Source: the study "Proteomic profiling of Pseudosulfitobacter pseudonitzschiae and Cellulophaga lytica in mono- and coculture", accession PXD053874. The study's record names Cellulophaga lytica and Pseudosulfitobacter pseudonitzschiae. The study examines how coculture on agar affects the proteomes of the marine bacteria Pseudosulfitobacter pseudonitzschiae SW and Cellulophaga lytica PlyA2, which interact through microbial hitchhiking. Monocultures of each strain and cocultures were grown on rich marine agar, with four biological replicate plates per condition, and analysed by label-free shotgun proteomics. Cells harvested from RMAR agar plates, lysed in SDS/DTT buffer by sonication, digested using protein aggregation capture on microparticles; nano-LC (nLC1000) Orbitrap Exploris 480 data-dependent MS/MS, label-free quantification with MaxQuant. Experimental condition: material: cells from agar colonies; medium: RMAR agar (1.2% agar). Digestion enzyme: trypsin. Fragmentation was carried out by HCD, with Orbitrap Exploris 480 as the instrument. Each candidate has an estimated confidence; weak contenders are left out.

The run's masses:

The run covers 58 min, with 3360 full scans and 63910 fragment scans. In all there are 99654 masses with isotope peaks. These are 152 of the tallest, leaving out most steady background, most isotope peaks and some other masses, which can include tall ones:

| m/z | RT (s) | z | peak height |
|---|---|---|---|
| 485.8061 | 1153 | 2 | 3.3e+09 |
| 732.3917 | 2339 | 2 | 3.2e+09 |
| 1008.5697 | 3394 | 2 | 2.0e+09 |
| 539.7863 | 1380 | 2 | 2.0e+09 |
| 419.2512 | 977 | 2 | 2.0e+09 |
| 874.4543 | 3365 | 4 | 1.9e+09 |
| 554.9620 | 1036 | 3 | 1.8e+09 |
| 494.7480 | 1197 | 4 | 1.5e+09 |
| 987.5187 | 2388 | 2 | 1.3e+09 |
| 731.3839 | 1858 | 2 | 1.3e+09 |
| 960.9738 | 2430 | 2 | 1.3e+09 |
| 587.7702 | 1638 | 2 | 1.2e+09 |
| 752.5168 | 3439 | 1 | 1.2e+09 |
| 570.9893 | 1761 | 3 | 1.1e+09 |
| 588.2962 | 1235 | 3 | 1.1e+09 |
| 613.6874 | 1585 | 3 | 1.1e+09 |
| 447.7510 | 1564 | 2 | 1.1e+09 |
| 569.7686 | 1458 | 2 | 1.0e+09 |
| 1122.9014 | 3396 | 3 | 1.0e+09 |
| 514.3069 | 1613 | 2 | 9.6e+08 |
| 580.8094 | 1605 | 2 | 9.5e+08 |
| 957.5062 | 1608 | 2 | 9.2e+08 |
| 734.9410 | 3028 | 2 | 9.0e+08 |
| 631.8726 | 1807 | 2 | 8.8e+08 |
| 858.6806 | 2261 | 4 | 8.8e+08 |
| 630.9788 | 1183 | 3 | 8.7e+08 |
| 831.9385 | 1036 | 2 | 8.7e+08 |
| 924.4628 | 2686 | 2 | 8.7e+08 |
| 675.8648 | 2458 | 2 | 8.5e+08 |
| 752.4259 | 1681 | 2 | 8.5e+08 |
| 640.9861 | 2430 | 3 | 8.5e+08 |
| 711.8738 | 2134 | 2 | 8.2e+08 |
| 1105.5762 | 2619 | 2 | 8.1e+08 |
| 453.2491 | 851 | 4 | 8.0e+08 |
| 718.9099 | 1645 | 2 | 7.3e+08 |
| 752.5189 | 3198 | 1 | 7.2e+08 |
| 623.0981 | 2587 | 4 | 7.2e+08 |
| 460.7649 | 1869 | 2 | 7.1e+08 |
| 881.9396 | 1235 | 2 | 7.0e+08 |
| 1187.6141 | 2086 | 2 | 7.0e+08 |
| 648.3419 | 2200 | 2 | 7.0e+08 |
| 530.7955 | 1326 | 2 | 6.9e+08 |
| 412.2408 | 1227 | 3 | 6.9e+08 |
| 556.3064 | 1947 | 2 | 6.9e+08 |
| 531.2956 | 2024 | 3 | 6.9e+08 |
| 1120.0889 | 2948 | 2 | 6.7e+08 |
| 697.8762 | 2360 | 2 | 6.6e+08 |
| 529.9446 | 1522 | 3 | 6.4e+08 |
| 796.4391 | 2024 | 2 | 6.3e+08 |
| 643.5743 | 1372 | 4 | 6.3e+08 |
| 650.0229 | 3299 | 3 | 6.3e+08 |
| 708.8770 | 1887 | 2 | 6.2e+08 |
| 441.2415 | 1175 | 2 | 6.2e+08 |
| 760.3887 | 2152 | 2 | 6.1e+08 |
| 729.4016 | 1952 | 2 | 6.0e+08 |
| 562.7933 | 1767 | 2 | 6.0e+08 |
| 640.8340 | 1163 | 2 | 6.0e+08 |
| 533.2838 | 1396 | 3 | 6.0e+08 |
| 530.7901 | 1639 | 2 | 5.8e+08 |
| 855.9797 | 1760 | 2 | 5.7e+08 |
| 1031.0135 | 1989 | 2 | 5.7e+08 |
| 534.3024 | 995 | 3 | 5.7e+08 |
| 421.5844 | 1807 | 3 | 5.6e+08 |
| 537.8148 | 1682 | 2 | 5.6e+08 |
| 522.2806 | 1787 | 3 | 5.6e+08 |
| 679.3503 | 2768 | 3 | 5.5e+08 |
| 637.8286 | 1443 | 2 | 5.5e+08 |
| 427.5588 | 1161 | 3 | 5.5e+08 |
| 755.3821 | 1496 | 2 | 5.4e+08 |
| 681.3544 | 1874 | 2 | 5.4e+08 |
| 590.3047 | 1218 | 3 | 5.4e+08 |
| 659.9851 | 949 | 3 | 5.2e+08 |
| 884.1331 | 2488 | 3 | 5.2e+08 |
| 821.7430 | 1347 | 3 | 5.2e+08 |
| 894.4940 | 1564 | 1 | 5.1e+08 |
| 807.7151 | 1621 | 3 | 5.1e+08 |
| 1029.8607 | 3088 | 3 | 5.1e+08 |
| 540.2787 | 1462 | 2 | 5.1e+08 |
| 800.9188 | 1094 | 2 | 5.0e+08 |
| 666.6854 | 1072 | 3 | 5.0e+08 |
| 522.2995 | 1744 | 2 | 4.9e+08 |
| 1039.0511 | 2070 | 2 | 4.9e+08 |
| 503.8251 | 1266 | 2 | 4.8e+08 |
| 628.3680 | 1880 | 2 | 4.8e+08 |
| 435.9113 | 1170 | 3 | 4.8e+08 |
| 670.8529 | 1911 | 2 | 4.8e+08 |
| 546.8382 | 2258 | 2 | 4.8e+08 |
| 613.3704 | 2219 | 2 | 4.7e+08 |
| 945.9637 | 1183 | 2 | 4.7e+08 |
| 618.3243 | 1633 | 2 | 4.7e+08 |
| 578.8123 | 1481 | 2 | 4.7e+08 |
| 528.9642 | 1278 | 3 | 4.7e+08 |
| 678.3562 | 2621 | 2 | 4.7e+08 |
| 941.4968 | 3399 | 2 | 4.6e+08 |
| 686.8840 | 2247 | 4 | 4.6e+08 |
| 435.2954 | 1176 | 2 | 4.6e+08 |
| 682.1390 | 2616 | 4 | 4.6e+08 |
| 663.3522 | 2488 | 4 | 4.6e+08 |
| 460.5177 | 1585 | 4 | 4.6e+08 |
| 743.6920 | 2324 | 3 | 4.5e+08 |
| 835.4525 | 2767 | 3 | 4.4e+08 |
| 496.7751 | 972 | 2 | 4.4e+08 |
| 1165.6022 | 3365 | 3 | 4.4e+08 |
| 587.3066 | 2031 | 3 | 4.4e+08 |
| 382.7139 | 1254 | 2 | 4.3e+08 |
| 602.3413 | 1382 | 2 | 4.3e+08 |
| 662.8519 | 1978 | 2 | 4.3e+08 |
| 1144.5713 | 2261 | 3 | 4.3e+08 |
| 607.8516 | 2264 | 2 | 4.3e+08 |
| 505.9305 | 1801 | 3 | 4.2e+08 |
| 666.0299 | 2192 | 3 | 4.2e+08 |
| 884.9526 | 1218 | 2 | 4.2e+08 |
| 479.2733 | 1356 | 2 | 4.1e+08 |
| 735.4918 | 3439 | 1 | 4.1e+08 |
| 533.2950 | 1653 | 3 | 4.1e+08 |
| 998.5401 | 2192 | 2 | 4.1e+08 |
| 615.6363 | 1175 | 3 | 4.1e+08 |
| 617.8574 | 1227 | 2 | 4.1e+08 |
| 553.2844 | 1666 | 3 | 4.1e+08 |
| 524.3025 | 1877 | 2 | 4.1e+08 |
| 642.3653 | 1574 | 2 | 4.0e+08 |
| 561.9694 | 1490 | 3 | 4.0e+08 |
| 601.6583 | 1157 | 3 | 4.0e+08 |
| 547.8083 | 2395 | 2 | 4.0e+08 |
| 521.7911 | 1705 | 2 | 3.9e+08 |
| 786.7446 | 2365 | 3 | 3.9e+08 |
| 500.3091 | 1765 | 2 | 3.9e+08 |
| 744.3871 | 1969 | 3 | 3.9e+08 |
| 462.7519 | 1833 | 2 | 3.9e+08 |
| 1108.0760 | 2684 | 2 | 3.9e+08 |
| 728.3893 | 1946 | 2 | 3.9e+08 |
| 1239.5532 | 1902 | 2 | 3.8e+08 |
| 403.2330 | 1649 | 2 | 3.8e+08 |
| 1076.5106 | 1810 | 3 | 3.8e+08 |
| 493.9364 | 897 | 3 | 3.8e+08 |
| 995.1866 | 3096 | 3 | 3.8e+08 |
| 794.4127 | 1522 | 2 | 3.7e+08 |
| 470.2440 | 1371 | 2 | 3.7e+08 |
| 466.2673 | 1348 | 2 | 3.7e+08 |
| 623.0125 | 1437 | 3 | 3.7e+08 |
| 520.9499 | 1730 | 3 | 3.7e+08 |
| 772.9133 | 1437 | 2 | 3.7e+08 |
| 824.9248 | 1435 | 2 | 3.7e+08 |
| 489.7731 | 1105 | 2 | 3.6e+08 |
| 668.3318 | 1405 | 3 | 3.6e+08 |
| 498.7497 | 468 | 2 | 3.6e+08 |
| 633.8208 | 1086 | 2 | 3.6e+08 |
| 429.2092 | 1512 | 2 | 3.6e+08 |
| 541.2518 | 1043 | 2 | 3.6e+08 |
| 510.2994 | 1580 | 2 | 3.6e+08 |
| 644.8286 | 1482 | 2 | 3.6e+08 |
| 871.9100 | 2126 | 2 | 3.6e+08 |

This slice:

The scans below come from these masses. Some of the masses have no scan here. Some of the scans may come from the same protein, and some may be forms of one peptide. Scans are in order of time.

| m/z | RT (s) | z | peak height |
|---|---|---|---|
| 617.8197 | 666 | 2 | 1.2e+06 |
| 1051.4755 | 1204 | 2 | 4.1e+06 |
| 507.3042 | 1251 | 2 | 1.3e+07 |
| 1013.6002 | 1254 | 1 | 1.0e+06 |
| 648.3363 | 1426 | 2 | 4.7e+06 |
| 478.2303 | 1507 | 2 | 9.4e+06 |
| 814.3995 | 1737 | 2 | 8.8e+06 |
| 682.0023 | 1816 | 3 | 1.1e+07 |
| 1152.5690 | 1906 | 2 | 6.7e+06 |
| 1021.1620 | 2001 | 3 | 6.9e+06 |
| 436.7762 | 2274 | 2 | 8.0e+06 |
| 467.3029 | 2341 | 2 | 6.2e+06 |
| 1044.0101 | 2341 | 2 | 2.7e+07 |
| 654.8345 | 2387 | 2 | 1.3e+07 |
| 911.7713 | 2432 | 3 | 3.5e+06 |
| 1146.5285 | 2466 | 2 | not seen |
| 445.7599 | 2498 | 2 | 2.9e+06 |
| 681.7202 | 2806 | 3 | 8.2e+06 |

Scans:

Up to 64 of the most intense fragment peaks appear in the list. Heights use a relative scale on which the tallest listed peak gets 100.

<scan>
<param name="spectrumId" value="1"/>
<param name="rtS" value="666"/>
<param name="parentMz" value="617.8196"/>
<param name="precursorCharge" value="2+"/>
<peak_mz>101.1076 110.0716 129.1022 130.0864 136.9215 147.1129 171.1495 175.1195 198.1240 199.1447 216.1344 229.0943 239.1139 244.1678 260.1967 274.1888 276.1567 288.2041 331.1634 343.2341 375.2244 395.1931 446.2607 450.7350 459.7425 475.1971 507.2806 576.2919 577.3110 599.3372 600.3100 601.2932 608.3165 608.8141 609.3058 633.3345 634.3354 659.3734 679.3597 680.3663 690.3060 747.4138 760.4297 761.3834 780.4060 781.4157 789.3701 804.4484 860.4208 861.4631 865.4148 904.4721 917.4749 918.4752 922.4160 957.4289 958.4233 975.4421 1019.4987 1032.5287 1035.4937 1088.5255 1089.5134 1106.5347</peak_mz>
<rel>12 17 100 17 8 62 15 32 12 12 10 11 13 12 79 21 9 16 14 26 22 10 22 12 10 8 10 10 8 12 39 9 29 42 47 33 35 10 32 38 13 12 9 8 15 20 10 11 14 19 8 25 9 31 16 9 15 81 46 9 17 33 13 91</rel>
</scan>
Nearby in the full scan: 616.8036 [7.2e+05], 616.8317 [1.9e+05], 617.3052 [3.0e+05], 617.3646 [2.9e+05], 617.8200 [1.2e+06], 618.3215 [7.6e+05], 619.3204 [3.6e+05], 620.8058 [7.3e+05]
Candidate: KSDGSTNVADLK
Confidence in the match: confident, 99%
Protein: Lipoprotein (Celly_2340, F0RGV5)
Annotated peaks:
y1 +K	147.1129
y2 +L	260.1967
y3 +D	375.2244
y4 +A	446.2607
y6 +NV	659.3734
y7 +T	760.4297
y9 +GS	904.4721
y10 +D	1019.4987
y11 +S	1106.5347
b2 +KS	216.1344
b3 +D	331.1634
b7	690.3060
b8 +V	789.3701
b8^2	395.1931
b9 +A	860.4208
b10 +D	975.4421
b11 +L	1088.5255
y1-18	129.1022
y1-17	130.0864
y11-17	1089.5134
b2-18	198.1240
b10-18	957.4289
b10-17	958.4233
a1	101.1076
a8	761.3834
precursor-18^2	608.8141
precursor-17^2	609.3058

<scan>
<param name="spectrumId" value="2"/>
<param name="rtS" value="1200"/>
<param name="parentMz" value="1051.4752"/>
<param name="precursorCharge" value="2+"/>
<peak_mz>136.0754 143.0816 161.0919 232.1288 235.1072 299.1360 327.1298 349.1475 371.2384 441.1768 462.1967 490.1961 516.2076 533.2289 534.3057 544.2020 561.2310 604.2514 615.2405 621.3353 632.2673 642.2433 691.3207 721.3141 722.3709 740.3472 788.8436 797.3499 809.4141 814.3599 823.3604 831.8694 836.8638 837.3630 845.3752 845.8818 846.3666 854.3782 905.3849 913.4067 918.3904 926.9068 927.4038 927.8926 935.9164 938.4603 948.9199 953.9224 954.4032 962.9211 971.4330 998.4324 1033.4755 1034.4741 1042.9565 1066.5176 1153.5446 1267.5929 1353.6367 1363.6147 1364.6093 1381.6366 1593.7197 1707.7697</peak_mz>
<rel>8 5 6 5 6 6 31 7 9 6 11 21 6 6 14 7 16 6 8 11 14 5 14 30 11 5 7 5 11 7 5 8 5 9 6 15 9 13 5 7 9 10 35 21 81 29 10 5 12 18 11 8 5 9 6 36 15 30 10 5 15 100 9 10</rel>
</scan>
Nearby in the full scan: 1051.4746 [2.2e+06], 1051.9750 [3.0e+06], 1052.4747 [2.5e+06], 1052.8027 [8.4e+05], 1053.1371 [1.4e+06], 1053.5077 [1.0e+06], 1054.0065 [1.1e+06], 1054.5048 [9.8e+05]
Candidate: RLTYSTSEQSNNPDNYAAA
Confidence in the match: confident, 99%
Protein: Lipoprotein (Celly_2340, F0RGV5)
Annotated peaks:
y2 +AA	161.0919
y3 +A	232.1288
y7	721.3141
b3 +RLT	371.2384
b4 +Y	534.3057
b5 +S	621.3353
b7 +TS	809.4141
b8 +E	938.4603
b9 +Q	1066.5176
b10 +S	1153.5446
b11 +N	1267.5929
b12 +N	1381.6366
b12^2	691.3207
b14 +PD	1593.7197
b14^2	797.3499
b15 +N	1707.7697
b15^2	854.3782
b16^2 +Y	935.9164
b17^2 +A	971.4330
y2-18	143.0816
b12-18	1363.6147
b12-17	1364.6093
b14-17^2	788.8436
b15-18^2	845.3752
b15-17^2	845.8818
b16-18^2	926.9068
b16-17^2	927.4038
b17-17^2	962.9211
b18-17^2	998.4324
a12	1353.6367
precursor-17^2	1042.9565
int YA	235.1072
int NPD	327.1298
int PDNY	490.1961
int PDNYA	561.2310
int PDNYAA	632.2673
immonium Y	136.0754

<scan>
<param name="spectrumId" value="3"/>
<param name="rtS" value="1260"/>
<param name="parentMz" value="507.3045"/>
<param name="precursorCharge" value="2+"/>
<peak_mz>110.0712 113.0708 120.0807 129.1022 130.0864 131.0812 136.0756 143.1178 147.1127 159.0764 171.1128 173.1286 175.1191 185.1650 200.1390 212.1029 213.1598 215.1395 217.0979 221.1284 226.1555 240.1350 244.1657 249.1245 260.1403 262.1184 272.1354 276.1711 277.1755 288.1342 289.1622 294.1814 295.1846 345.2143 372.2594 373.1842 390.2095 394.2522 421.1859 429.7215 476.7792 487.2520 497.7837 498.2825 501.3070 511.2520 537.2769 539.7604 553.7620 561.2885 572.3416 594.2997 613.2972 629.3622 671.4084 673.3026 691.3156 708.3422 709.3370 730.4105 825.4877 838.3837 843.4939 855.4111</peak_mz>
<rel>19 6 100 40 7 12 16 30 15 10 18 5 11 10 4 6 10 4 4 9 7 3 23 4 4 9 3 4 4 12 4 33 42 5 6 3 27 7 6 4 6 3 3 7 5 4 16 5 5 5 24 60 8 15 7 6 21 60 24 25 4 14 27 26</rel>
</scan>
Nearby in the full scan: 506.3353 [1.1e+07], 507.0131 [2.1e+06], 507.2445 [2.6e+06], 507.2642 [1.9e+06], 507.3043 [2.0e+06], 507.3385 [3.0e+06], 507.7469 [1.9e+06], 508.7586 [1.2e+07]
Candidate: AVLTGNLTPK
Confidence in the match: confident, 99%
Protein: Lipoprotein (Celly_2340, F0RGV5)
Annotated peaks:
y1 +K	147.1127
y2 +P	244.1657
y3 +T	345.2143
y5 +NL	572.3416
y6 +G	629.3622
y7 +T	730.4105
y8 +L	843.4939
b2 +AV	171.1128
y1-18	129.1022
y1-17	130.0864
y2-18	226.1555
y8-18	825.4877
a2	143.1178
Apparently also in the isolation window: GTFNGFTNR (2+, m/z 507.24): b2 159.0764, y1 175.1191, y2 289.1622, y3 390.2095, y4 537.2769, y5 594.2997, y6 708.3422, y7 855.4111

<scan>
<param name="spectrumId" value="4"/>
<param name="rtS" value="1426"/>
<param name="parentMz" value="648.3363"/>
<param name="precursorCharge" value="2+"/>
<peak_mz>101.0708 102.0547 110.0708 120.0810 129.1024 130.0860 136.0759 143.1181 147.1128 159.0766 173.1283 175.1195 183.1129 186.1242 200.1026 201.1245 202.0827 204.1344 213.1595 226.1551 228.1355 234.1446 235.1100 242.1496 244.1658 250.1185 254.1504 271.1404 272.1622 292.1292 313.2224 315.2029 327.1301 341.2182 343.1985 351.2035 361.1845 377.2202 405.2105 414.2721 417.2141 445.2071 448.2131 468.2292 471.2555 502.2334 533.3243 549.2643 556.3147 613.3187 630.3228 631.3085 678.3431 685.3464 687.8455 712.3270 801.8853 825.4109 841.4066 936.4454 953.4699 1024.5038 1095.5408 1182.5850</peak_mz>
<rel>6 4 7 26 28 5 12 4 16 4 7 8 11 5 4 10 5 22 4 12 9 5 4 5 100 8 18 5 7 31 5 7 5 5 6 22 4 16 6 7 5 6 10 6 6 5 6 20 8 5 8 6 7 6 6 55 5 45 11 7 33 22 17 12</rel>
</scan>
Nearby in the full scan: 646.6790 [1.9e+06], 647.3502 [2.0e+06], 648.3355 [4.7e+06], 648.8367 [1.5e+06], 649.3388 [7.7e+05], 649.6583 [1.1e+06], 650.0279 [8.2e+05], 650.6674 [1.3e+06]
Candidate: LSAAQLYTSGER
Confidence in the match: confident, 99%
Protein: Lipoprotein (Celly_2340, F0RGV5)
Annotated peaks:
y1 +R	175.1195
y3 +GE	361.1845
y4 +S	448.2131
y5 +T	549.2643
y6 +Y	712.3270
y7 +L	825.4109
y8 +Q	953.4699
y9 +A	1024.5038
y10 +A	1095.5408
y11 +S	1182.5850
b2 +LS	201.1245
b3 +A	272.1622
b4 +A	343.1985
b5 +Q	471.2555
y8-17	936.4454
y8-18^2	468.2292
b2-18	183.1129
b3-18	254.1504
a2	173.1283
a3	244.1658
a4	315.2029
int SA	159.0766
int AQ	200.1026
int QL	242.1496
int AAQ	271.1404
immonium Q	101.0708
immonium E	102.0547
immonium Y	136.0759

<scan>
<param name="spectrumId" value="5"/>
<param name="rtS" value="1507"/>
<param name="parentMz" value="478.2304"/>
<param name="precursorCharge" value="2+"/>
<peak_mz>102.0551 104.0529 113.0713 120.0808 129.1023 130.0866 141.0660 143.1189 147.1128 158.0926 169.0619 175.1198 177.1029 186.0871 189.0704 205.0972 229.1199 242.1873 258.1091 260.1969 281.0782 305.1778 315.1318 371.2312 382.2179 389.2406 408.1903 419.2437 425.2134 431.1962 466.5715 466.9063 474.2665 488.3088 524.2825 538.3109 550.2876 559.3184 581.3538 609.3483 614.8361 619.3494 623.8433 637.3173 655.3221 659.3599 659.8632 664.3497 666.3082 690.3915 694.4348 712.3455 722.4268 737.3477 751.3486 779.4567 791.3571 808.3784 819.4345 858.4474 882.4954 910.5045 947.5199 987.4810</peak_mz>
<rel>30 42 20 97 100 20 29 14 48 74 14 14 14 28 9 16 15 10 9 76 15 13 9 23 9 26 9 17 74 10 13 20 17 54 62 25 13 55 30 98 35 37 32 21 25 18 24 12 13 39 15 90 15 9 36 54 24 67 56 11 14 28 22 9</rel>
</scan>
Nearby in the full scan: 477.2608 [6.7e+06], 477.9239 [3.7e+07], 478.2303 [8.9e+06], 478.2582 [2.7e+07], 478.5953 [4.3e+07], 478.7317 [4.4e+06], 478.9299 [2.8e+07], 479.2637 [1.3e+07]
Candidate: FGNSMMLR
Confidence in the match: confident, 99%
Protein: Lipoprotein (Celly_2340, F0RGV5)
Annotated peaks:
y1 +R	175.1198
y3 +ML	419.2437
y4 +M	550.2876
y5 +S	637.3173
y6 +N	751.3486
y7 +G	808.3784
b2 +FG	205.0972
y1-17	158.0926
y7-17	791.3571
a2	177.1029
immonium M	104.0529
immonium F	120.0808
Apparently also in the isolation window: NAEGLKEAMVEIK (3+, m/z 477.92): y1 147.1128, b2 186.0871, y2 260.1969, b3 315.1318, y3 389.2406, y4 488.3088, y5 619.3494, y8 947.5199

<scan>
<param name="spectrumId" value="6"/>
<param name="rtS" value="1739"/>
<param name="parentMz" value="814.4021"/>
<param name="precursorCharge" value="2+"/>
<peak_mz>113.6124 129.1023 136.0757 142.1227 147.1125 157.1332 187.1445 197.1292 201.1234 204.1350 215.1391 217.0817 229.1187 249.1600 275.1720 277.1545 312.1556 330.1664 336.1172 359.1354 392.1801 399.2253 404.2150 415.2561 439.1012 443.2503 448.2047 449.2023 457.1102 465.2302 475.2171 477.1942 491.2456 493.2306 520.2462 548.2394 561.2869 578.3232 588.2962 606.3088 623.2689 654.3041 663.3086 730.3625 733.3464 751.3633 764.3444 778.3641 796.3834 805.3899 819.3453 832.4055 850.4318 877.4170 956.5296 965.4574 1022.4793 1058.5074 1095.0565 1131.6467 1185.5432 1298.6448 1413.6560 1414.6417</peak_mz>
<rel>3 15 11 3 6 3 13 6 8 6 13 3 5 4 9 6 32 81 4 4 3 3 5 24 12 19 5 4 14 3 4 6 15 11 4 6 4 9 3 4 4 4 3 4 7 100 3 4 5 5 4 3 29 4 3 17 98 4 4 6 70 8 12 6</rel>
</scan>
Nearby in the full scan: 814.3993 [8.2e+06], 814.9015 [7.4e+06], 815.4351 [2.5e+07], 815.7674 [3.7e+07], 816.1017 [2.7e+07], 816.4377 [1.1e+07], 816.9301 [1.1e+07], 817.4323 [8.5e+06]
Candidate: LTDLYGDVPYSEAGK
Confidence in the match: confident, 99%
Protein: Lipoprotein (Celly_2340, F0RGV5)
Annotated peaks:
y1 +K	147.1125
y2 +G	204.1350
y3 +A	275.1720
y4 +E	404.2150
y5 +S	491.2456
y6 +Y	654.3041
y7 +P	751.3633
y8 +V	850.4318
y9 +D	965.4574
y10 +G	1022.4793
y11 +Y	1185.5432
y13 +DL	1413.6560
b2 +LT	215.1391
b3 +D	330.1664
b4 +L	443.2503
b5 +Y	606.3088
b7 +GD	778.3641
y1-18	129.1023
y7-18	733.3464
b2-18	197.1292
b3-18	312.1556
a2	187.1445
a4	415.2561
a5	578.3232
precursor-18^2	805.3899
int DL-28	201.1234
int TD	217.0817
int DL	229.1187
int LY-28	249.1600
int LY	277.1545
int YGD	336.1172
int DLY	392.1801
int DLYG	449.2023
int DVPY	475.2171
int TDLY	493.2306
int PYSEA	548.2394
immonium Y	136.0757

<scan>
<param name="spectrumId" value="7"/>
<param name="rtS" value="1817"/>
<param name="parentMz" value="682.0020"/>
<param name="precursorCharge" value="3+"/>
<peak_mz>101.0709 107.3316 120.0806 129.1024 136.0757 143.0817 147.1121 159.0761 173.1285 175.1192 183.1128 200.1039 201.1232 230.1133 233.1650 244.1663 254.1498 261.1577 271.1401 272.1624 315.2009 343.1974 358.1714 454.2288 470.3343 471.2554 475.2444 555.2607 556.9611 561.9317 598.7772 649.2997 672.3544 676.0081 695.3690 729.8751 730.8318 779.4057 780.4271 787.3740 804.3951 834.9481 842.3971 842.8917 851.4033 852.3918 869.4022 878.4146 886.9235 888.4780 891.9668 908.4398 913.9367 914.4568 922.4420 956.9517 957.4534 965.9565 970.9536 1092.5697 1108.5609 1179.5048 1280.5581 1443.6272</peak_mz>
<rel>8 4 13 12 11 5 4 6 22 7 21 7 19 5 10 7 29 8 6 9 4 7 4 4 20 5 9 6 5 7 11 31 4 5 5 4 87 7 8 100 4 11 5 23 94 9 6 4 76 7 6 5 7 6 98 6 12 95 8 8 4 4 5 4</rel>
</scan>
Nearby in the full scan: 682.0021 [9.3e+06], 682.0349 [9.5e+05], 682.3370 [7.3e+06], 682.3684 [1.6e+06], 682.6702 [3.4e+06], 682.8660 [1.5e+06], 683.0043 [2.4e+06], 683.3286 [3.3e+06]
Compared with scan 4, the neutral mass is about 748.33 Da heavier. Recurring here: scan 4's b2, b3, b4, b5 and y1.
Candidate: LSAAQLYTSGERYENWR
Confidence in the match: confident, 99%
Protein: Lipoprotein (Celly_2340, F0RGV5)
Annotated peaks:
y1 +R	175.1192
y3 +NW	475.2444
y8^2	555.2607
y9^2 +S	598.7772
y10^2 +T	649.2997
y11^2 +Y	730.8318
y12^2 +L	787.3740
y13^2 +Q	851.4033
y14^2 +A	886.9235
y15^2 +A	922.4420
y16^2 +S	965.9565
b2 +LS	201.1232
b3 +A	272.1624
b4 +A	343.1974
b5 +Q	471.2554
b15^2	842.3971
y10-17	1280.5581
y11-17	1443.6272
y13-17^2	842.8917
y14-17^2	878.4146
y16-18^2	956.9517
b2-18	183.1128
b3-18	254.1498
b5-17	454.2288
a2	173.1285
a3	244.1663
a4	315.2009
int AA	143.0817
int SA	159.0761
int AQ	200.1039
int SAA	230.1133
int AAQ	271.1401
int SAAQ	358.1714
immonium Q	101.0709
immonium Y	136.0757
y16-18^2 M+1	957.4534

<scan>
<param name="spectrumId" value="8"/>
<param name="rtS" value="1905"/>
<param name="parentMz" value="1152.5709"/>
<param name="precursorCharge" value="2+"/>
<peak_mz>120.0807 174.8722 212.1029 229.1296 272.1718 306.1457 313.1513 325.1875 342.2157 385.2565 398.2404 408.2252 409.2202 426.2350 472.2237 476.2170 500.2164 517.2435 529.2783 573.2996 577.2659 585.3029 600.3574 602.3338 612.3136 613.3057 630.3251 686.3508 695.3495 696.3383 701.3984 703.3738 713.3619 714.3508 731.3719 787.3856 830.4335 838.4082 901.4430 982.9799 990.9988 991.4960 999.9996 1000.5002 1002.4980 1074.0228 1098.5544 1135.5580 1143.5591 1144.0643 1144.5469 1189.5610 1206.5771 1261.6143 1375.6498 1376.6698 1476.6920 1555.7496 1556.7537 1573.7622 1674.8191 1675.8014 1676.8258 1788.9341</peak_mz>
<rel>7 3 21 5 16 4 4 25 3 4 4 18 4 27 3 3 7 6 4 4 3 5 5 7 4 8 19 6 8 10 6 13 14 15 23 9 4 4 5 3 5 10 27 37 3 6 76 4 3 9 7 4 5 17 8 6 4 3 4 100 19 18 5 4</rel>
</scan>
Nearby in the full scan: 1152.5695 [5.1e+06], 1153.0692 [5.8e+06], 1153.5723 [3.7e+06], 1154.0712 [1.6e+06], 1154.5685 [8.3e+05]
Candidate: TGFPNLTPTNYPGNETGGTIPR
Confidence in the match: confident, 99%
Protein: Lipoprotein (Celly_2340, F0RGV5)
Annotated peaks:
y2 +PR	272.1718
y3 +I	385.2565
y7	701.3984
y8 +E	830.4335
y11 +PGN	1098.5544
y12 +Y	1261.6143
y13 +N	1375.6498
y14 +T	1476.6920
y15 +P	1573.7622
y15^2	787.3856
y16 +T	1674.8191
y19^2 +PNL	999.9996
b3 +TGF	306.1457
b5 +PN	517.2435
b6 +L	630.3251
b7 +T	731.3719
b11	1206.5771
y15-18	1555.7496
y15-17	1556.7537
y19-18^2	990.9988
y19-17^2	991.4960
b5-17	500.2164
b6-18	612.3136
b6-17	613.3057
b7-18	713.3619
b7-17	714.3508
b11-17	1189.5610
a6	602.3338
a7	703.3738
precursor-18^2	1143.5591
precursor-17^2	1144.0643
int PN	212.1029
int PTN	313.1513
int PNL	325.1875
int PNLT	426.2350
int PTNY	476.2170
immonium F	120.0807
y19^2 M+1	1000.5002

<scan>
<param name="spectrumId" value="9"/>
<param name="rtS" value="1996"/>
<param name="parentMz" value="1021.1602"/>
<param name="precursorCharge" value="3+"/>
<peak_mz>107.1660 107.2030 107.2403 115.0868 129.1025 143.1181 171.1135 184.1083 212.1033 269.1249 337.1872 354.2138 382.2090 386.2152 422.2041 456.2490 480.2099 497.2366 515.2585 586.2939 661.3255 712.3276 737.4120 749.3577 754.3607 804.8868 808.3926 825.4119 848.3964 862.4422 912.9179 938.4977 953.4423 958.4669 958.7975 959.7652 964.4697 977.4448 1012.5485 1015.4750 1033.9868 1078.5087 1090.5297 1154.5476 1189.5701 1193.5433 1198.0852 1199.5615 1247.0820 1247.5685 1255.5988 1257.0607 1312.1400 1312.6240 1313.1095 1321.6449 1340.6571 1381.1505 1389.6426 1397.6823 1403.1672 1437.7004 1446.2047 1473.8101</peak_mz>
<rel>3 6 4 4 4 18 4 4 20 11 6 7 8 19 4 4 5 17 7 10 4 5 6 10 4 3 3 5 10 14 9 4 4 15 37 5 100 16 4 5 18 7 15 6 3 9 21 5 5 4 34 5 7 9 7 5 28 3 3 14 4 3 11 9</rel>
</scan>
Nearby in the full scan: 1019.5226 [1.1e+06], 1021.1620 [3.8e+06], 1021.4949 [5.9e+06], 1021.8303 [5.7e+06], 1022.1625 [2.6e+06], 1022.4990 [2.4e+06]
Candidate: GLPNGLDSQLLEESTGEKDTDLYAEPNR
Confidence in the match: confident, 99%
Protein: Lipoprotein (Celly_2340, F0RGV5)
Annotated peaks:
y3 +PNR	386.2152
y4 +E	515.2585
y5 +A	586.2939
y6 +Y	749.3577
y7 +L	862.4422
y9 +TD	1078.5087
y10 +D	1193.5433
y11 +K	1321.6449
y11^2	661.3255
y14^2 +TGE	804.8868
y15^2 +S	848.3964
y16^2 +E	912.9179
y17^2 +E	977.4448
y18^2 +L	1033.9868
y19^2 +L	1090.5297
y20^2 +Q	1154.5476
y21^2 +S	1198.0852
y22^2 +D	1255.5988
y23^2 +L	1312.1400
y24^2 +G	1340.6571
y25^2 +N	1397.6823
y26^2 +P	1446.2047
b2 +GL	171.1135
b4 +PN	382.2090
b8	754.3607
y21-17^2	1189.5701
y22-17^2	1247.0820
b5-17	422.2041
a2	143.1181
a4	354.2138
precursor-17^3	1015.4750
int PN-28	184.1083
int PN	212.1033
int PNG	269.1249
int PNGLD	497.2366

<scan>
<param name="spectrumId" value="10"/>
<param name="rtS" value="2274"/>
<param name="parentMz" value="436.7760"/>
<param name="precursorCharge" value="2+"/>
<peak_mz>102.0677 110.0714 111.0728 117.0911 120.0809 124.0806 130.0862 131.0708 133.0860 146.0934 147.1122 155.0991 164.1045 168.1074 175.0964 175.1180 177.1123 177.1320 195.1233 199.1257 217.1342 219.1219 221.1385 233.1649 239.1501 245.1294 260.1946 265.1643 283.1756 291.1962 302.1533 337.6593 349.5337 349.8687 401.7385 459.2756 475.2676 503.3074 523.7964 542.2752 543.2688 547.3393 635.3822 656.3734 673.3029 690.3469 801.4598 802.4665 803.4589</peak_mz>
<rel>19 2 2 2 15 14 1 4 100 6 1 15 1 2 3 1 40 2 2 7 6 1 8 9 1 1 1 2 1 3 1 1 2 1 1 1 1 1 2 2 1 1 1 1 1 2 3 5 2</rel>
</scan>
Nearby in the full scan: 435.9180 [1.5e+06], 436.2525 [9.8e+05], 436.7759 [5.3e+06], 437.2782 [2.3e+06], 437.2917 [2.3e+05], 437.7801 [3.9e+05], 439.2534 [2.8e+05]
Candidate: no reliable match

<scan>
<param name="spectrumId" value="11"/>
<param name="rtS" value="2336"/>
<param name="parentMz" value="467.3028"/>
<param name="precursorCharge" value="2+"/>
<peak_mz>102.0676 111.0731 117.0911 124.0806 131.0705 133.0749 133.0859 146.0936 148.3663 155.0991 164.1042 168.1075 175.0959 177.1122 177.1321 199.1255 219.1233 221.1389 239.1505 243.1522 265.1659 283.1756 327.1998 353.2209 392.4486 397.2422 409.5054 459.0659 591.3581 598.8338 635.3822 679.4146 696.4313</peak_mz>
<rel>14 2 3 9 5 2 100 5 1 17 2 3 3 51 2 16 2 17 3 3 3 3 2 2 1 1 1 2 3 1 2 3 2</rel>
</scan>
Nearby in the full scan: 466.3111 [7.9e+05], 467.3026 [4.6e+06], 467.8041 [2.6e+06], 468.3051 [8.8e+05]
Candidate: unknown

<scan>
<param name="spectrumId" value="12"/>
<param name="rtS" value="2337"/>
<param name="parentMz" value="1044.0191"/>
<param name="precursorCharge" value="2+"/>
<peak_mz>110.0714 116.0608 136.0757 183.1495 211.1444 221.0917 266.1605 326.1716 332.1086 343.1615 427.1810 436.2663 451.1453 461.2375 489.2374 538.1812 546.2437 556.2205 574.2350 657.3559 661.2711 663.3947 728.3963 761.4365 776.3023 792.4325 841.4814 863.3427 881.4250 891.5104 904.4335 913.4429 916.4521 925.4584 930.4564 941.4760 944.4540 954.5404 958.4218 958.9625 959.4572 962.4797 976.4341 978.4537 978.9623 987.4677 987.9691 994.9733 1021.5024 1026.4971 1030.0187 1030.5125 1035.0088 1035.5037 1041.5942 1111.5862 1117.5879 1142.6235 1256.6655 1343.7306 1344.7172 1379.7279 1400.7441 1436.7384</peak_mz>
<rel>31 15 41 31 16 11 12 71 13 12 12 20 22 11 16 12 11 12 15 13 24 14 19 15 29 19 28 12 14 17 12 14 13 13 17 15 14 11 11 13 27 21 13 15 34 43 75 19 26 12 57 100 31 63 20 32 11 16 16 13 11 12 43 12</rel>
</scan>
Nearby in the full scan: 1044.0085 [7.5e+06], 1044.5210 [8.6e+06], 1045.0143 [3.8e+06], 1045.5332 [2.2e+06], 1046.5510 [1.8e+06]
Candidate: no peptide assigned
A peptide near this m/z would explain some peaks: ELSDELGSNTSILADLQGPK (2+, m/z 1044.03): b5 574.2350, y6 657.3559, y7 728.3963, y8 841.4814, y10 1041.5942, y14 1400.7441

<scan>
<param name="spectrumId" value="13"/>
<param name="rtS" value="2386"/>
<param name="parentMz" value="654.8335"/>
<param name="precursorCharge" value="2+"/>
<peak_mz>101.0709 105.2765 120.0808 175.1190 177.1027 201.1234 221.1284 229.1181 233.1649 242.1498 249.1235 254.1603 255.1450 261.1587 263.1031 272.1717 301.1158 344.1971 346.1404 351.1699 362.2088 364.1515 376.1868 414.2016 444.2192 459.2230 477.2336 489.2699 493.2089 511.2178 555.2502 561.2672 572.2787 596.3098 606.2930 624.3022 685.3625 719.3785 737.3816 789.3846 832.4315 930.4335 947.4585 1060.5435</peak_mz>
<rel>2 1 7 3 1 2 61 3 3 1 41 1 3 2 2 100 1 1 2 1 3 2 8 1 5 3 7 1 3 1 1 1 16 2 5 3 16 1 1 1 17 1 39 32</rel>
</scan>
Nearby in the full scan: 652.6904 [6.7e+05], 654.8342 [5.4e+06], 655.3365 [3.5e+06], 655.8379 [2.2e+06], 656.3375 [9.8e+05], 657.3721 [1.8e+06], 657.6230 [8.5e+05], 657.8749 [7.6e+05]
Candidate: TFIDFLQGDPR
Confidence in the match: confident, 99%
Protein: Lipoprotein (Celly_2340, F0RGV5)
Annotated peaks:
y1 +R	175.1190
y2 +P	272.1717
y4 +GD	444.2192
y5 +Q	572.2787
y6 +L	685.3625
y7 +F	832.4315
y8 +D	947.4585
y9 +I	1060.5435
b2 +TF	249.1235
b3 +I	362.2088
b4 +D	477.2336
b5 +F	624.3022
b6 +L	737.3816
y2-18	254.1603
y2-17	255.1450
y5-17	555.2502
y8-17	930.4335
b3-18	344.1971
b4-18	459.2230
b5-18	606.2930
b6-18	719.3785
a2	221.1284
a5	596.3098
int ID-28	201.1234
int ID	229.1181
int FI-28	233.1649
int LQ	242.1498
int FI	261.1587
int DF	263.1031
int QGD	301.1158
int FID	376.1868
int LQGD	414.2016
int IDFL	489.2699
immonium Q	101.0709
immonium F	120.0808

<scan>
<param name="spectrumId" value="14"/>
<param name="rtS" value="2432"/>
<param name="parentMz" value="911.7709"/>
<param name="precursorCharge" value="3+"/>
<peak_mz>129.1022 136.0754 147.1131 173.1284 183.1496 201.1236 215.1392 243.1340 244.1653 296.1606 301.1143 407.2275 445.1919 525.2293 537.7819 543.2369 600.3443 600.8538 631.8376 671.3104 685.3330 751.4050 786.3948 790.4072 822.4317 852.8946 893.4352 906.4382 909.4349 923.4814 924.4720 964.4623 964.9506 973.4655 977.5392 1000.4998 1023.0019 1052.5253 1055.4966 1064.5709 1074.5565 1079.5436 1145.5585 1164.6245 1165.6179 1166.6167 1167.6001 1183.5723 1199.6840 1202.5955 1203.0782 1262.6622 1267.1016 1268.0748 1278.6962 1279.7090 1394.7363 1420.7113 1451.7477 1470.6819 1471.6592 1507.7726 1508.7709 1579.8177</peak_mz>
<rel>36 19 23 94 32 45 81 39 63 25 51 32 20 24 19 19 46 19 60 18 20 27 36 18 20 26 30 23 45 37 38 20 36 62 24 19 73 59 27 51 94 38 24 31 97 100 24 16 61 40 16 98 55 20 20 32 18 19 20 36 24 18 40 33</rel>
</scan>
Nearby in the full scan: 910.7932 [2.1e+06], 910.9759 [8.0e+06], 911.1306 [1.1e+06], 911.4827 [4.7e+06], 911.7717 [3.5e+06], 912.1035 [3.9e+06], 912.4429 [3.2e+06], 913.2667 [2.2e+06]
Candidate: TVEDMLVQLDEEEQPEEMKAITR
Confidence in the match: probable, 90%
Protein: Lipoprotein (Celly_2340, F0RGV5)
Annotated peaks:
y9	1074.5565
y9^2	537.7819
y14^2	852.8946
y15^2 +L	909.4349
y16^2 +Q	973.4655
y17^2 +V	1023.0019
y18^2 +L	1079.5436
y21^2 +EDM	1267.1016
b2 +TV	201.1236
b4 +ED	445.1919
y16-18^2	964.4623
y16-17^2	964.9506
b6-18	671.3104
a2	173.1284
Apparently also in the isolation window: EAGDVGRPAAMQEGTPIETAFNELTK (3+, m/z 911.45): y1 147.1131, b7 685.3330, y6 751.4050, y8 923.4814, y9 1052.5253, b11 1055.4966, y10 1165.6179, y11 1262.6622

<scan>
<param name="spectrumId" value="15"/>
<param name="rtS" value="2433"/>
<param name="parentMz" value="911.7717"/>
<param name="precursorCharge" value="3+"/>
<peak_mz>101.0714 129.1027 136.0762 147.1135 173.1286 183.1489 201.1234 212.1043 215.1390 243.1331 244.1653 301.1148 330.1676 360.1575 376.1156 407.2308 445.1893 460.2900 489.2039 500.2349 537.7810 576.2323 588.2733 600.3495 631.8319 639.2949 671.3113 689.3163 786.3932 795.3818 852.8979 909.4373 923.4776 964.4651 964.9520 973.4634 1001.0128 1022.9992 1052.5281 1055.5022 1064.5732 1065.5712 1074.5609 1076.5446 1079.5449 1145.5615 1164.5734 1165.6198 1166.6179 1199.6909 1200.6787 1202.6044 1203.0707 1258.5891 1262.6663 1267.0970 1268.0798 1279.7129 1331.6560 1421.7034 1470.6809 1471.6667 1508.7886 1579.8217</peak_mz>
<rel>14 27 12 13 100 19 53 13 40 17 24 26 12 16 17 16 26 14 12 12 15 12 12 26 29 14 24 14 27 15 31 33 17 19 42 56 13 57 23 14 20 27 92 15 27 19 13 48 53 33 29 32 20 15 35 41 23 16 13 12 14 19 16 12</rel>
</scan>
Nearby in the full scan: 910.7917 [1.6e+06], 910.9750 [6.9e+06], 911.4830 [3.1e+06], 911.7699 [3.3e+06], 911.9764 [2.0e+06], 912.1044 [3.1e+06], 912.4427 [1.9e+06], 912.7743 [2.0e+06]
Same precursor as scan 14 and at about the same time. Recurring here: that scan's y9, y9^2, y14^2, y15^2, y16^2, y17^2, y18^2 and y21^2.
Candidate: TVEDMLVQLDEEEQPEEMKAITR
Confidence in the match: confident, 99%
Protein: Lipoprotein (Celly_2340, F0RGV5)
Annotated peaks:
y4	460.2900
y9	1074.5609
y9^2	537.7810
y10 +Q	1202.6044
y11 +E	1331.6560
y13^2 +EE	795.3818
y14^2 +D	852.8979
y15^2 +L	909.4373
y16^2 +Q	973.4634
y17^2 +V	1022.9992
y18^2 +L	1079.5449
y21^2 +EDM	1267.0970
b2 +TV	201.1234
b3 +E	330.1676
b4 +D	445.1893
b5 +M	576.2323
b6 +L	689.3163
y16-18^2	964.4651
y16-17^2	964.9520
y21-17^2	1258.5891
b6-18	671.3113
a2	173.1286
int IT	215.1390
int DML	360.1575
int EDM	376.1156
int EDML	489.2039
immonium Q	101.0714

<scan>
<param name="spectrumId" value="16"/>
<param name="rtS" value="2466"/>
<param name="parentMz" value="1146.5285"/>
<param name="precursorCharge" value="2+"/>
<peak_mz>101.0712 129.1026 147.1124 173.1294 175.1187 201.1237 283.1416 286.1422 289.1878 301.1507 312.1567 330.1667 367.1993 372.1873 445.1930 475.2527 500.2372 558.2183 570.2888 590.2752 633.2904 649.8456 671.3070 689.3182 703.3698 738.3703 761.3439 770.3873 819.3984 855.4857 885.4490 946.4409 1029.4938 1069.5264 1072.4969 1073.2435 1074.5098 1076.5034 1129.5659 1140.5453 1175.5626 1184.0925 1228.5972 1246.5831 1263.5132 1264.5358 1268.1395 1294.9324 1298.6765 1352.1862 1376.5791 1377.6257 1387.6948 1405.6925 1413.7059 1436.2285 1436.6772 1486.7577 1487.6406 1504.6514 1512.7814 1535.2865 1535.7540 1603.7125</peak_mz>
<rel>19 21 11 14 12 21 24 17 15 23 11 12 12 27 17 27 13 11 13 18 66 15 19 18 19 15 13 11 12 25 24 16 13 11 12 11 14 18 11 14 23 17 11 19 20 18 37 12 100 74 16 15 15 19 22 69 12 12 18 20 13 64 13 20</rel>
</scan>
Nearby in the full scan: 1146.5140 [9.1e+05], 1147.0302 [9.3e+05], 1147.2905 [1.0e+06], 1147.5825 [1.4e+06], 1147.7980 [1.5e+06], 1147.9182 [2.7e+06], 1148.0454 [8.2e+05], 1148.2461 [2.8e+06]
Against scan 15, the neutral mass is about 441.25 Da lighter. Recurring here: that scan's b2, b3, b4 and b6. Moved by the same mass: that scan's y10 to 761.3439 (y6 here).
Candidate: TVEDMLVQLDEEEQPEEMK
Confidence in the match: probable, 90%
Protein: Lipoprotein (Celly_2340, F0RGV5)
Annotated peaks:
y1 +K	147.1124
y5	633.2904
y6 +Q	761.3439
y10	1263.5132
y11 +L	1376.5791
y12 +Q	1504.6514
y13 +V	1603.7125
b2 +TV	201.1237
b3 +E	330.1667
b4 +D	445.1930
b6 +ML	689.3182
y1-18	129.1026
y12-17	1487.6406
b3-18	312.1567
b5-18	558.2183
b6-18	671.3070
a2	173.1294
immonium Q	101.0712

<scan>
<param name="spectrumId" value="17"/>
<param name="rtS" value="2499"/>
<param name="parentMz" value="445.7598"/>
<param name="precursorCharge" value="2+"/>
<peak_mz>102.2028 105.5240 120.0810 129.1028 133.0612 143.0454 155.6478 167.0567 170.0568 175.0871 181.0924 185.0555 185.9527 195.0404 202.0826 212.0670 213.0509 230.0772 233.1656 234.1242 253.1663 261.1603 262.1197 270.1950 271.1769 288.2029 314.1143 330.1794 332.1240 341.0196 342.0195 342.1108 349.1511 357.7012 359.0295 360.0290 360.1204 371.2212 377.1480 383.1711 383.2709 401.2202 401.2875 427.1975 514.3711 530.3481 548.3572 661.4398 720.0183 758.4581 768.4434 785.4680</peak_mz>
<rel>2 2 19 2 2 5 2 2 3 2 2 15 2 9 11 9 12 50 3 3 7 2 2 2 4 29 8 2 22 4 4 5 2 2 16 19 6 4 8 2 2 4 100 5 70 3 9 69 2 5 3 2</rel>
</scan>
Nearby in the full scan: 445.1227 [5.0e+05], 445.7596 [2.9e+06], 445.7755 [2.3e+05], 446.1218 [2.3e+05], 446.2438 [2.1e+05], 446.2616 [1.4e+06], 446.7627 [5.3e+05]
Candidate: DNFLLRL
Confidence in the match: confident, 99%
Protein: Response regulator receiver (Celly_2475, F0RI11)
Annotated peaks:
y2 +RL	288.2029
y3 +L	401.2875
y4 +L	514.3711
y5 +F	661.4398
b2 +DN	230.0772
b3 +F	377.1480
y2-18	270.1950
y2-17	271.1769
y6-17	758.4581
b2-18	212.0670
b2-17	213.0509
b3-17	360.1204
a2	202.0826
a3	349.1511
int FL-28	233.1656
int NF-28	234.1242
int FL	261.1603
int NF	262.1197
int FLLR	530.3481
immonium F	120.0810

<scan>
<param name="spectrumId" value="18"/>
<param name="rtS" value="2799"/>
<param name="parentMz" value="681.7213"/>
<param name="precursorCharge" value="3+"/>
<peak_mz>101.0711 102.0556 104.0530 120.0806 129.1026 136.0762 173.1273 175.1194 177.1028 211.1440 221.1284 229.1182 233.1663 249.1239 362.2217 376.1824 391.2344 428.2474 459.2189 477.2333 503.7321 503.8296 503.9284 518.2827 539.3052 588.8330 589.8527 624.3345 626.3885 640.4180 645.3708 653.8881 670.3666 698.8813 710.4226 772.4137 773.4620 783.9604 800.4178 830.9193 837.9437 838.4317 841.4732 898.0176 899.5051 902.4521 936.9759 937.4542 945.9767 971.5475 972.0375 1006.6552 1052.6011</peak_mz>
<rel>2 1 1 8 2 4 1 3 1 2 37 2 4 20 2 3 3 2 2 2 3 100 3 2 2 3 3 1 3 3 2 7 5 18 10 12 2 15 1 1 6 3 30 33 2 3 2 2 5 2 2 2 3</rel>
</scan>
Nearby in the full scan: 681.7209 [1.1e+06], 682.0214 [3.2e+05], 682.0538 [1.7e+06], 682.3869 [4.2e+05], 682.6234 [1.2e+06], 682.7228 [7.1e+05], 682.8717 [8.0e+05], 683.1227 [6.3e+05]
Against scan 13, this peptide measures about 734.49 Da heavier. The peaks in common include that scan's b2, b4 and y1. Moved by the same mass: that scan's y2 to 1006.6552 (y9 here).
Candidate: TFIDFLQGDPRLPILAAR
Confidence in the match: confident, 99%
Protein: Lipoprotein (Celly_2340, F0RGV5)
Annotated peaks:
y1 +R	175.1194
y6	640.4180
y9 +PRL	1006.6552
y9^2	503.8296
y11^2 +GD	589.8527
y12^2 +Q	653.8881
y13^2 +L	710.4226
y14^2 +F	783.9604
y15^2 +D	841.4732
y16^2 +I	898.0176
y17^2 +F	971.5475
b2 +TF	249.1239
b4 +ID	477.2333
b16^2	899.5051
y12-17^2	645.3708
b4-18	459.2189
a2	221.1284
int LP	211.1440
int ID	229.1182
immonium Q	101.0711
immonium F	120.0806

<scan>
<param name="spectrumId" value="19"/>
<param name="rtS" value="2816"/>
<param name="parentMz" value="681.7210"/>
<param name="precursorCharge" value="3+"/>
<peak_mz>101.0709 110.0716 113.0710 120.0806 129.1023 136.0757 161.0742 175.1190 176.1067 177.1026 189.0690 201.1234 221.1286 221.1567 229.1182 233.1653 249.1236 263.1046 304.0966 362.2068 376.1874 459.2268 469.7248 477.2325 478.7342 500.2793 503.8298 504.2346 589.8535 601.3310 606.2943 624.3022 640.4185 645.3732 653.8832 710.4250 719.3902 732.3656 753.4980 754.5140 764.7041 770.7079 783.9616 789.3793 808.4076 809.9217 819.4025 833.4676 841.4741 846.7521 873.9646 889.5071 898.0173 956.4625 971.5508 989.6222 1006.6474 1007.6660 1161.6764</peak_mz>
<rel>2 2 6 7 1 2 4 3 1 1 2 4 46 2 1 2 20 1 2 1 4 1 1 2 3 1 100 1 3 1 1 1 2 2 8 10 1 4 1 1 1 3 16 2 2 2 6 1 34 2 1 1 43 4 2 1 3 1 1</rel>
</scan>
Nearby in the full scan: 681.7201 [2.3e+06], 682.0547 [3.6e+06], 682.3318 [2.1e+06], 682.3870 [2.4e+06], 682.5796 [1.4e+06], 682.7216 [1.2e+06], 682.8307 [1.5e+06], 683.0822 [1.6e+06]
The same precursor as scan 18 and at about the same time. The peaks in common include that scan's y9^2, y11^2, y12^2, y13^2, y14^2, y15^2, y16^2 and y17^2.
Candidate: TFIDFLQGDPRLPILAAR
Confidence in the match: confident, 99%
Protein: Lipoprotein (Celly_2340, F0RGV5)
Annotated peaks:
y1 +R	175.1190
y6	640.4185
y7 +L	753.4980
y9 +PR	1006.6474
y9^2	503.8298
y11^2 +GD	589.8535
y12^2 +Q	653.8832
y13^2 +L	710.4250
y14^2 +F	783.9616
y15^2 +D	841.4741
y16^2 +I	898.0173
y17^2 +F	971.5508
b2 +TF	249.1236
b3 +I	362.2068
b4 +D	477.2325
b5 +F	624.3022
y9-17	989.6222
y11-17	1161.6764
y12-17^2	645.3732
y16-17^2	889.5071
b4-18	459.2268
b5-18	606.2943
a2	221.1286
int ID-28	201.1234
int ID	229.1182
int DF	263.1046
int FID	376.1874
immonium Q	101.0709
immonium F	120.0806
Apparently also in the isolation window: GMDIDDDAFKHVEAIIHSMTPVER (4+, m/z 682.33): b2 189.0690, b3 304.0966, y4 500.2793, y5 601.3310, y7 819.4025, y8 956.4625

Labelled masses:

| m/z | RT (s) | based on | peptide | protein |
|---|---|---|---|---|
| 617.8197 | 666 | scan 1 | KSDGSTNVADLK | Lipoprotein (F0RGV5) |
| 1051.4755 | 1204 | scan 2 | RLTYSTSEQSNNPDNYAAA | Lipoprotein (F0RGV5) |
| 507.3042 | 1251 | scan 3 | AVLTGNLTPK | Lipoprotein (F0RGV5) |
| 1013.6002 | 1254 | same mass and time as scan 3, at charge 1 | AVLTGNLTPK | Lipoprotein (F0RGV5) |
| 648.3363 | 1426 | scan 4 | LSAAQLYTSGER | Lipoprotein (F0RGV5) |
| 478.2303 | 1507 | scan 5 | FGNSMMLR | Lipoprotein (F0RGV5) |
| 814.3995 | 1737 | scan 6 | LTDLYGDVPYSEAGK | Lipoprotein (F0RGV5) |
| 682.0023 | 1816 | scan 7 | LSAAQLYTSGERYENWR | Lipoprotein (F0RGV5) |
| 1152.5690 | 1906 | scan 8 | TGFPNLTPTNYPGNETGGTIPR | Lipoprotein (F0RGV5) |
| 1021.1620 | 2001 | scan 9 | GLPNGLDSQLLEESTGEKDTDLYAEPNR | Lipoprotein (F0RGV5) |
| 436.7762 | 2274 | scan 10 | unknown | - |
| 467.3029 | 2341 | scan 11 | unknown | - |
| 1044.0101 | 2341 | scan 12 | unknown | - |
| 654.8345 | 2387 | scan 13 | TFIDFLQGDPR | Lipoprotein (F0RGV5) |
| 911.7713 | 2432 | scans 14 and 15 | TVEDMLVQLDEEEQPEEMKAITR | Lipoprotein (F0RGV5) |
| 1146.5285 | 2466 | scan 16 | TVEDMLVQLDEEEQPEEMK | Lipoprotein (F0RGV5) |
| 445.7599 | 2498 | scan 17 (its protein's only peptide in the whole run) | DNFLLRL | Response regulator receiver (F0RI11) (rests on one peptide) |
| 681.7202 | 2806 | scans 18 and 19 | TFIDFLQGDPRLPILAAR | Lipoprotein (F0RGV5) |

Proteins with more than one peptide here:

- Scans 1, 2, 3, 4, 5, 6, 7, 8, 9, 13, 14, 15, 16, 18 and 19: 13 peptides of Lipoprotein (Celly_2340, F0RGV5). These scans cover residues 40-56, 102-124, 134-158, 204-211, 275-332 and 437-477 of its 494 residues.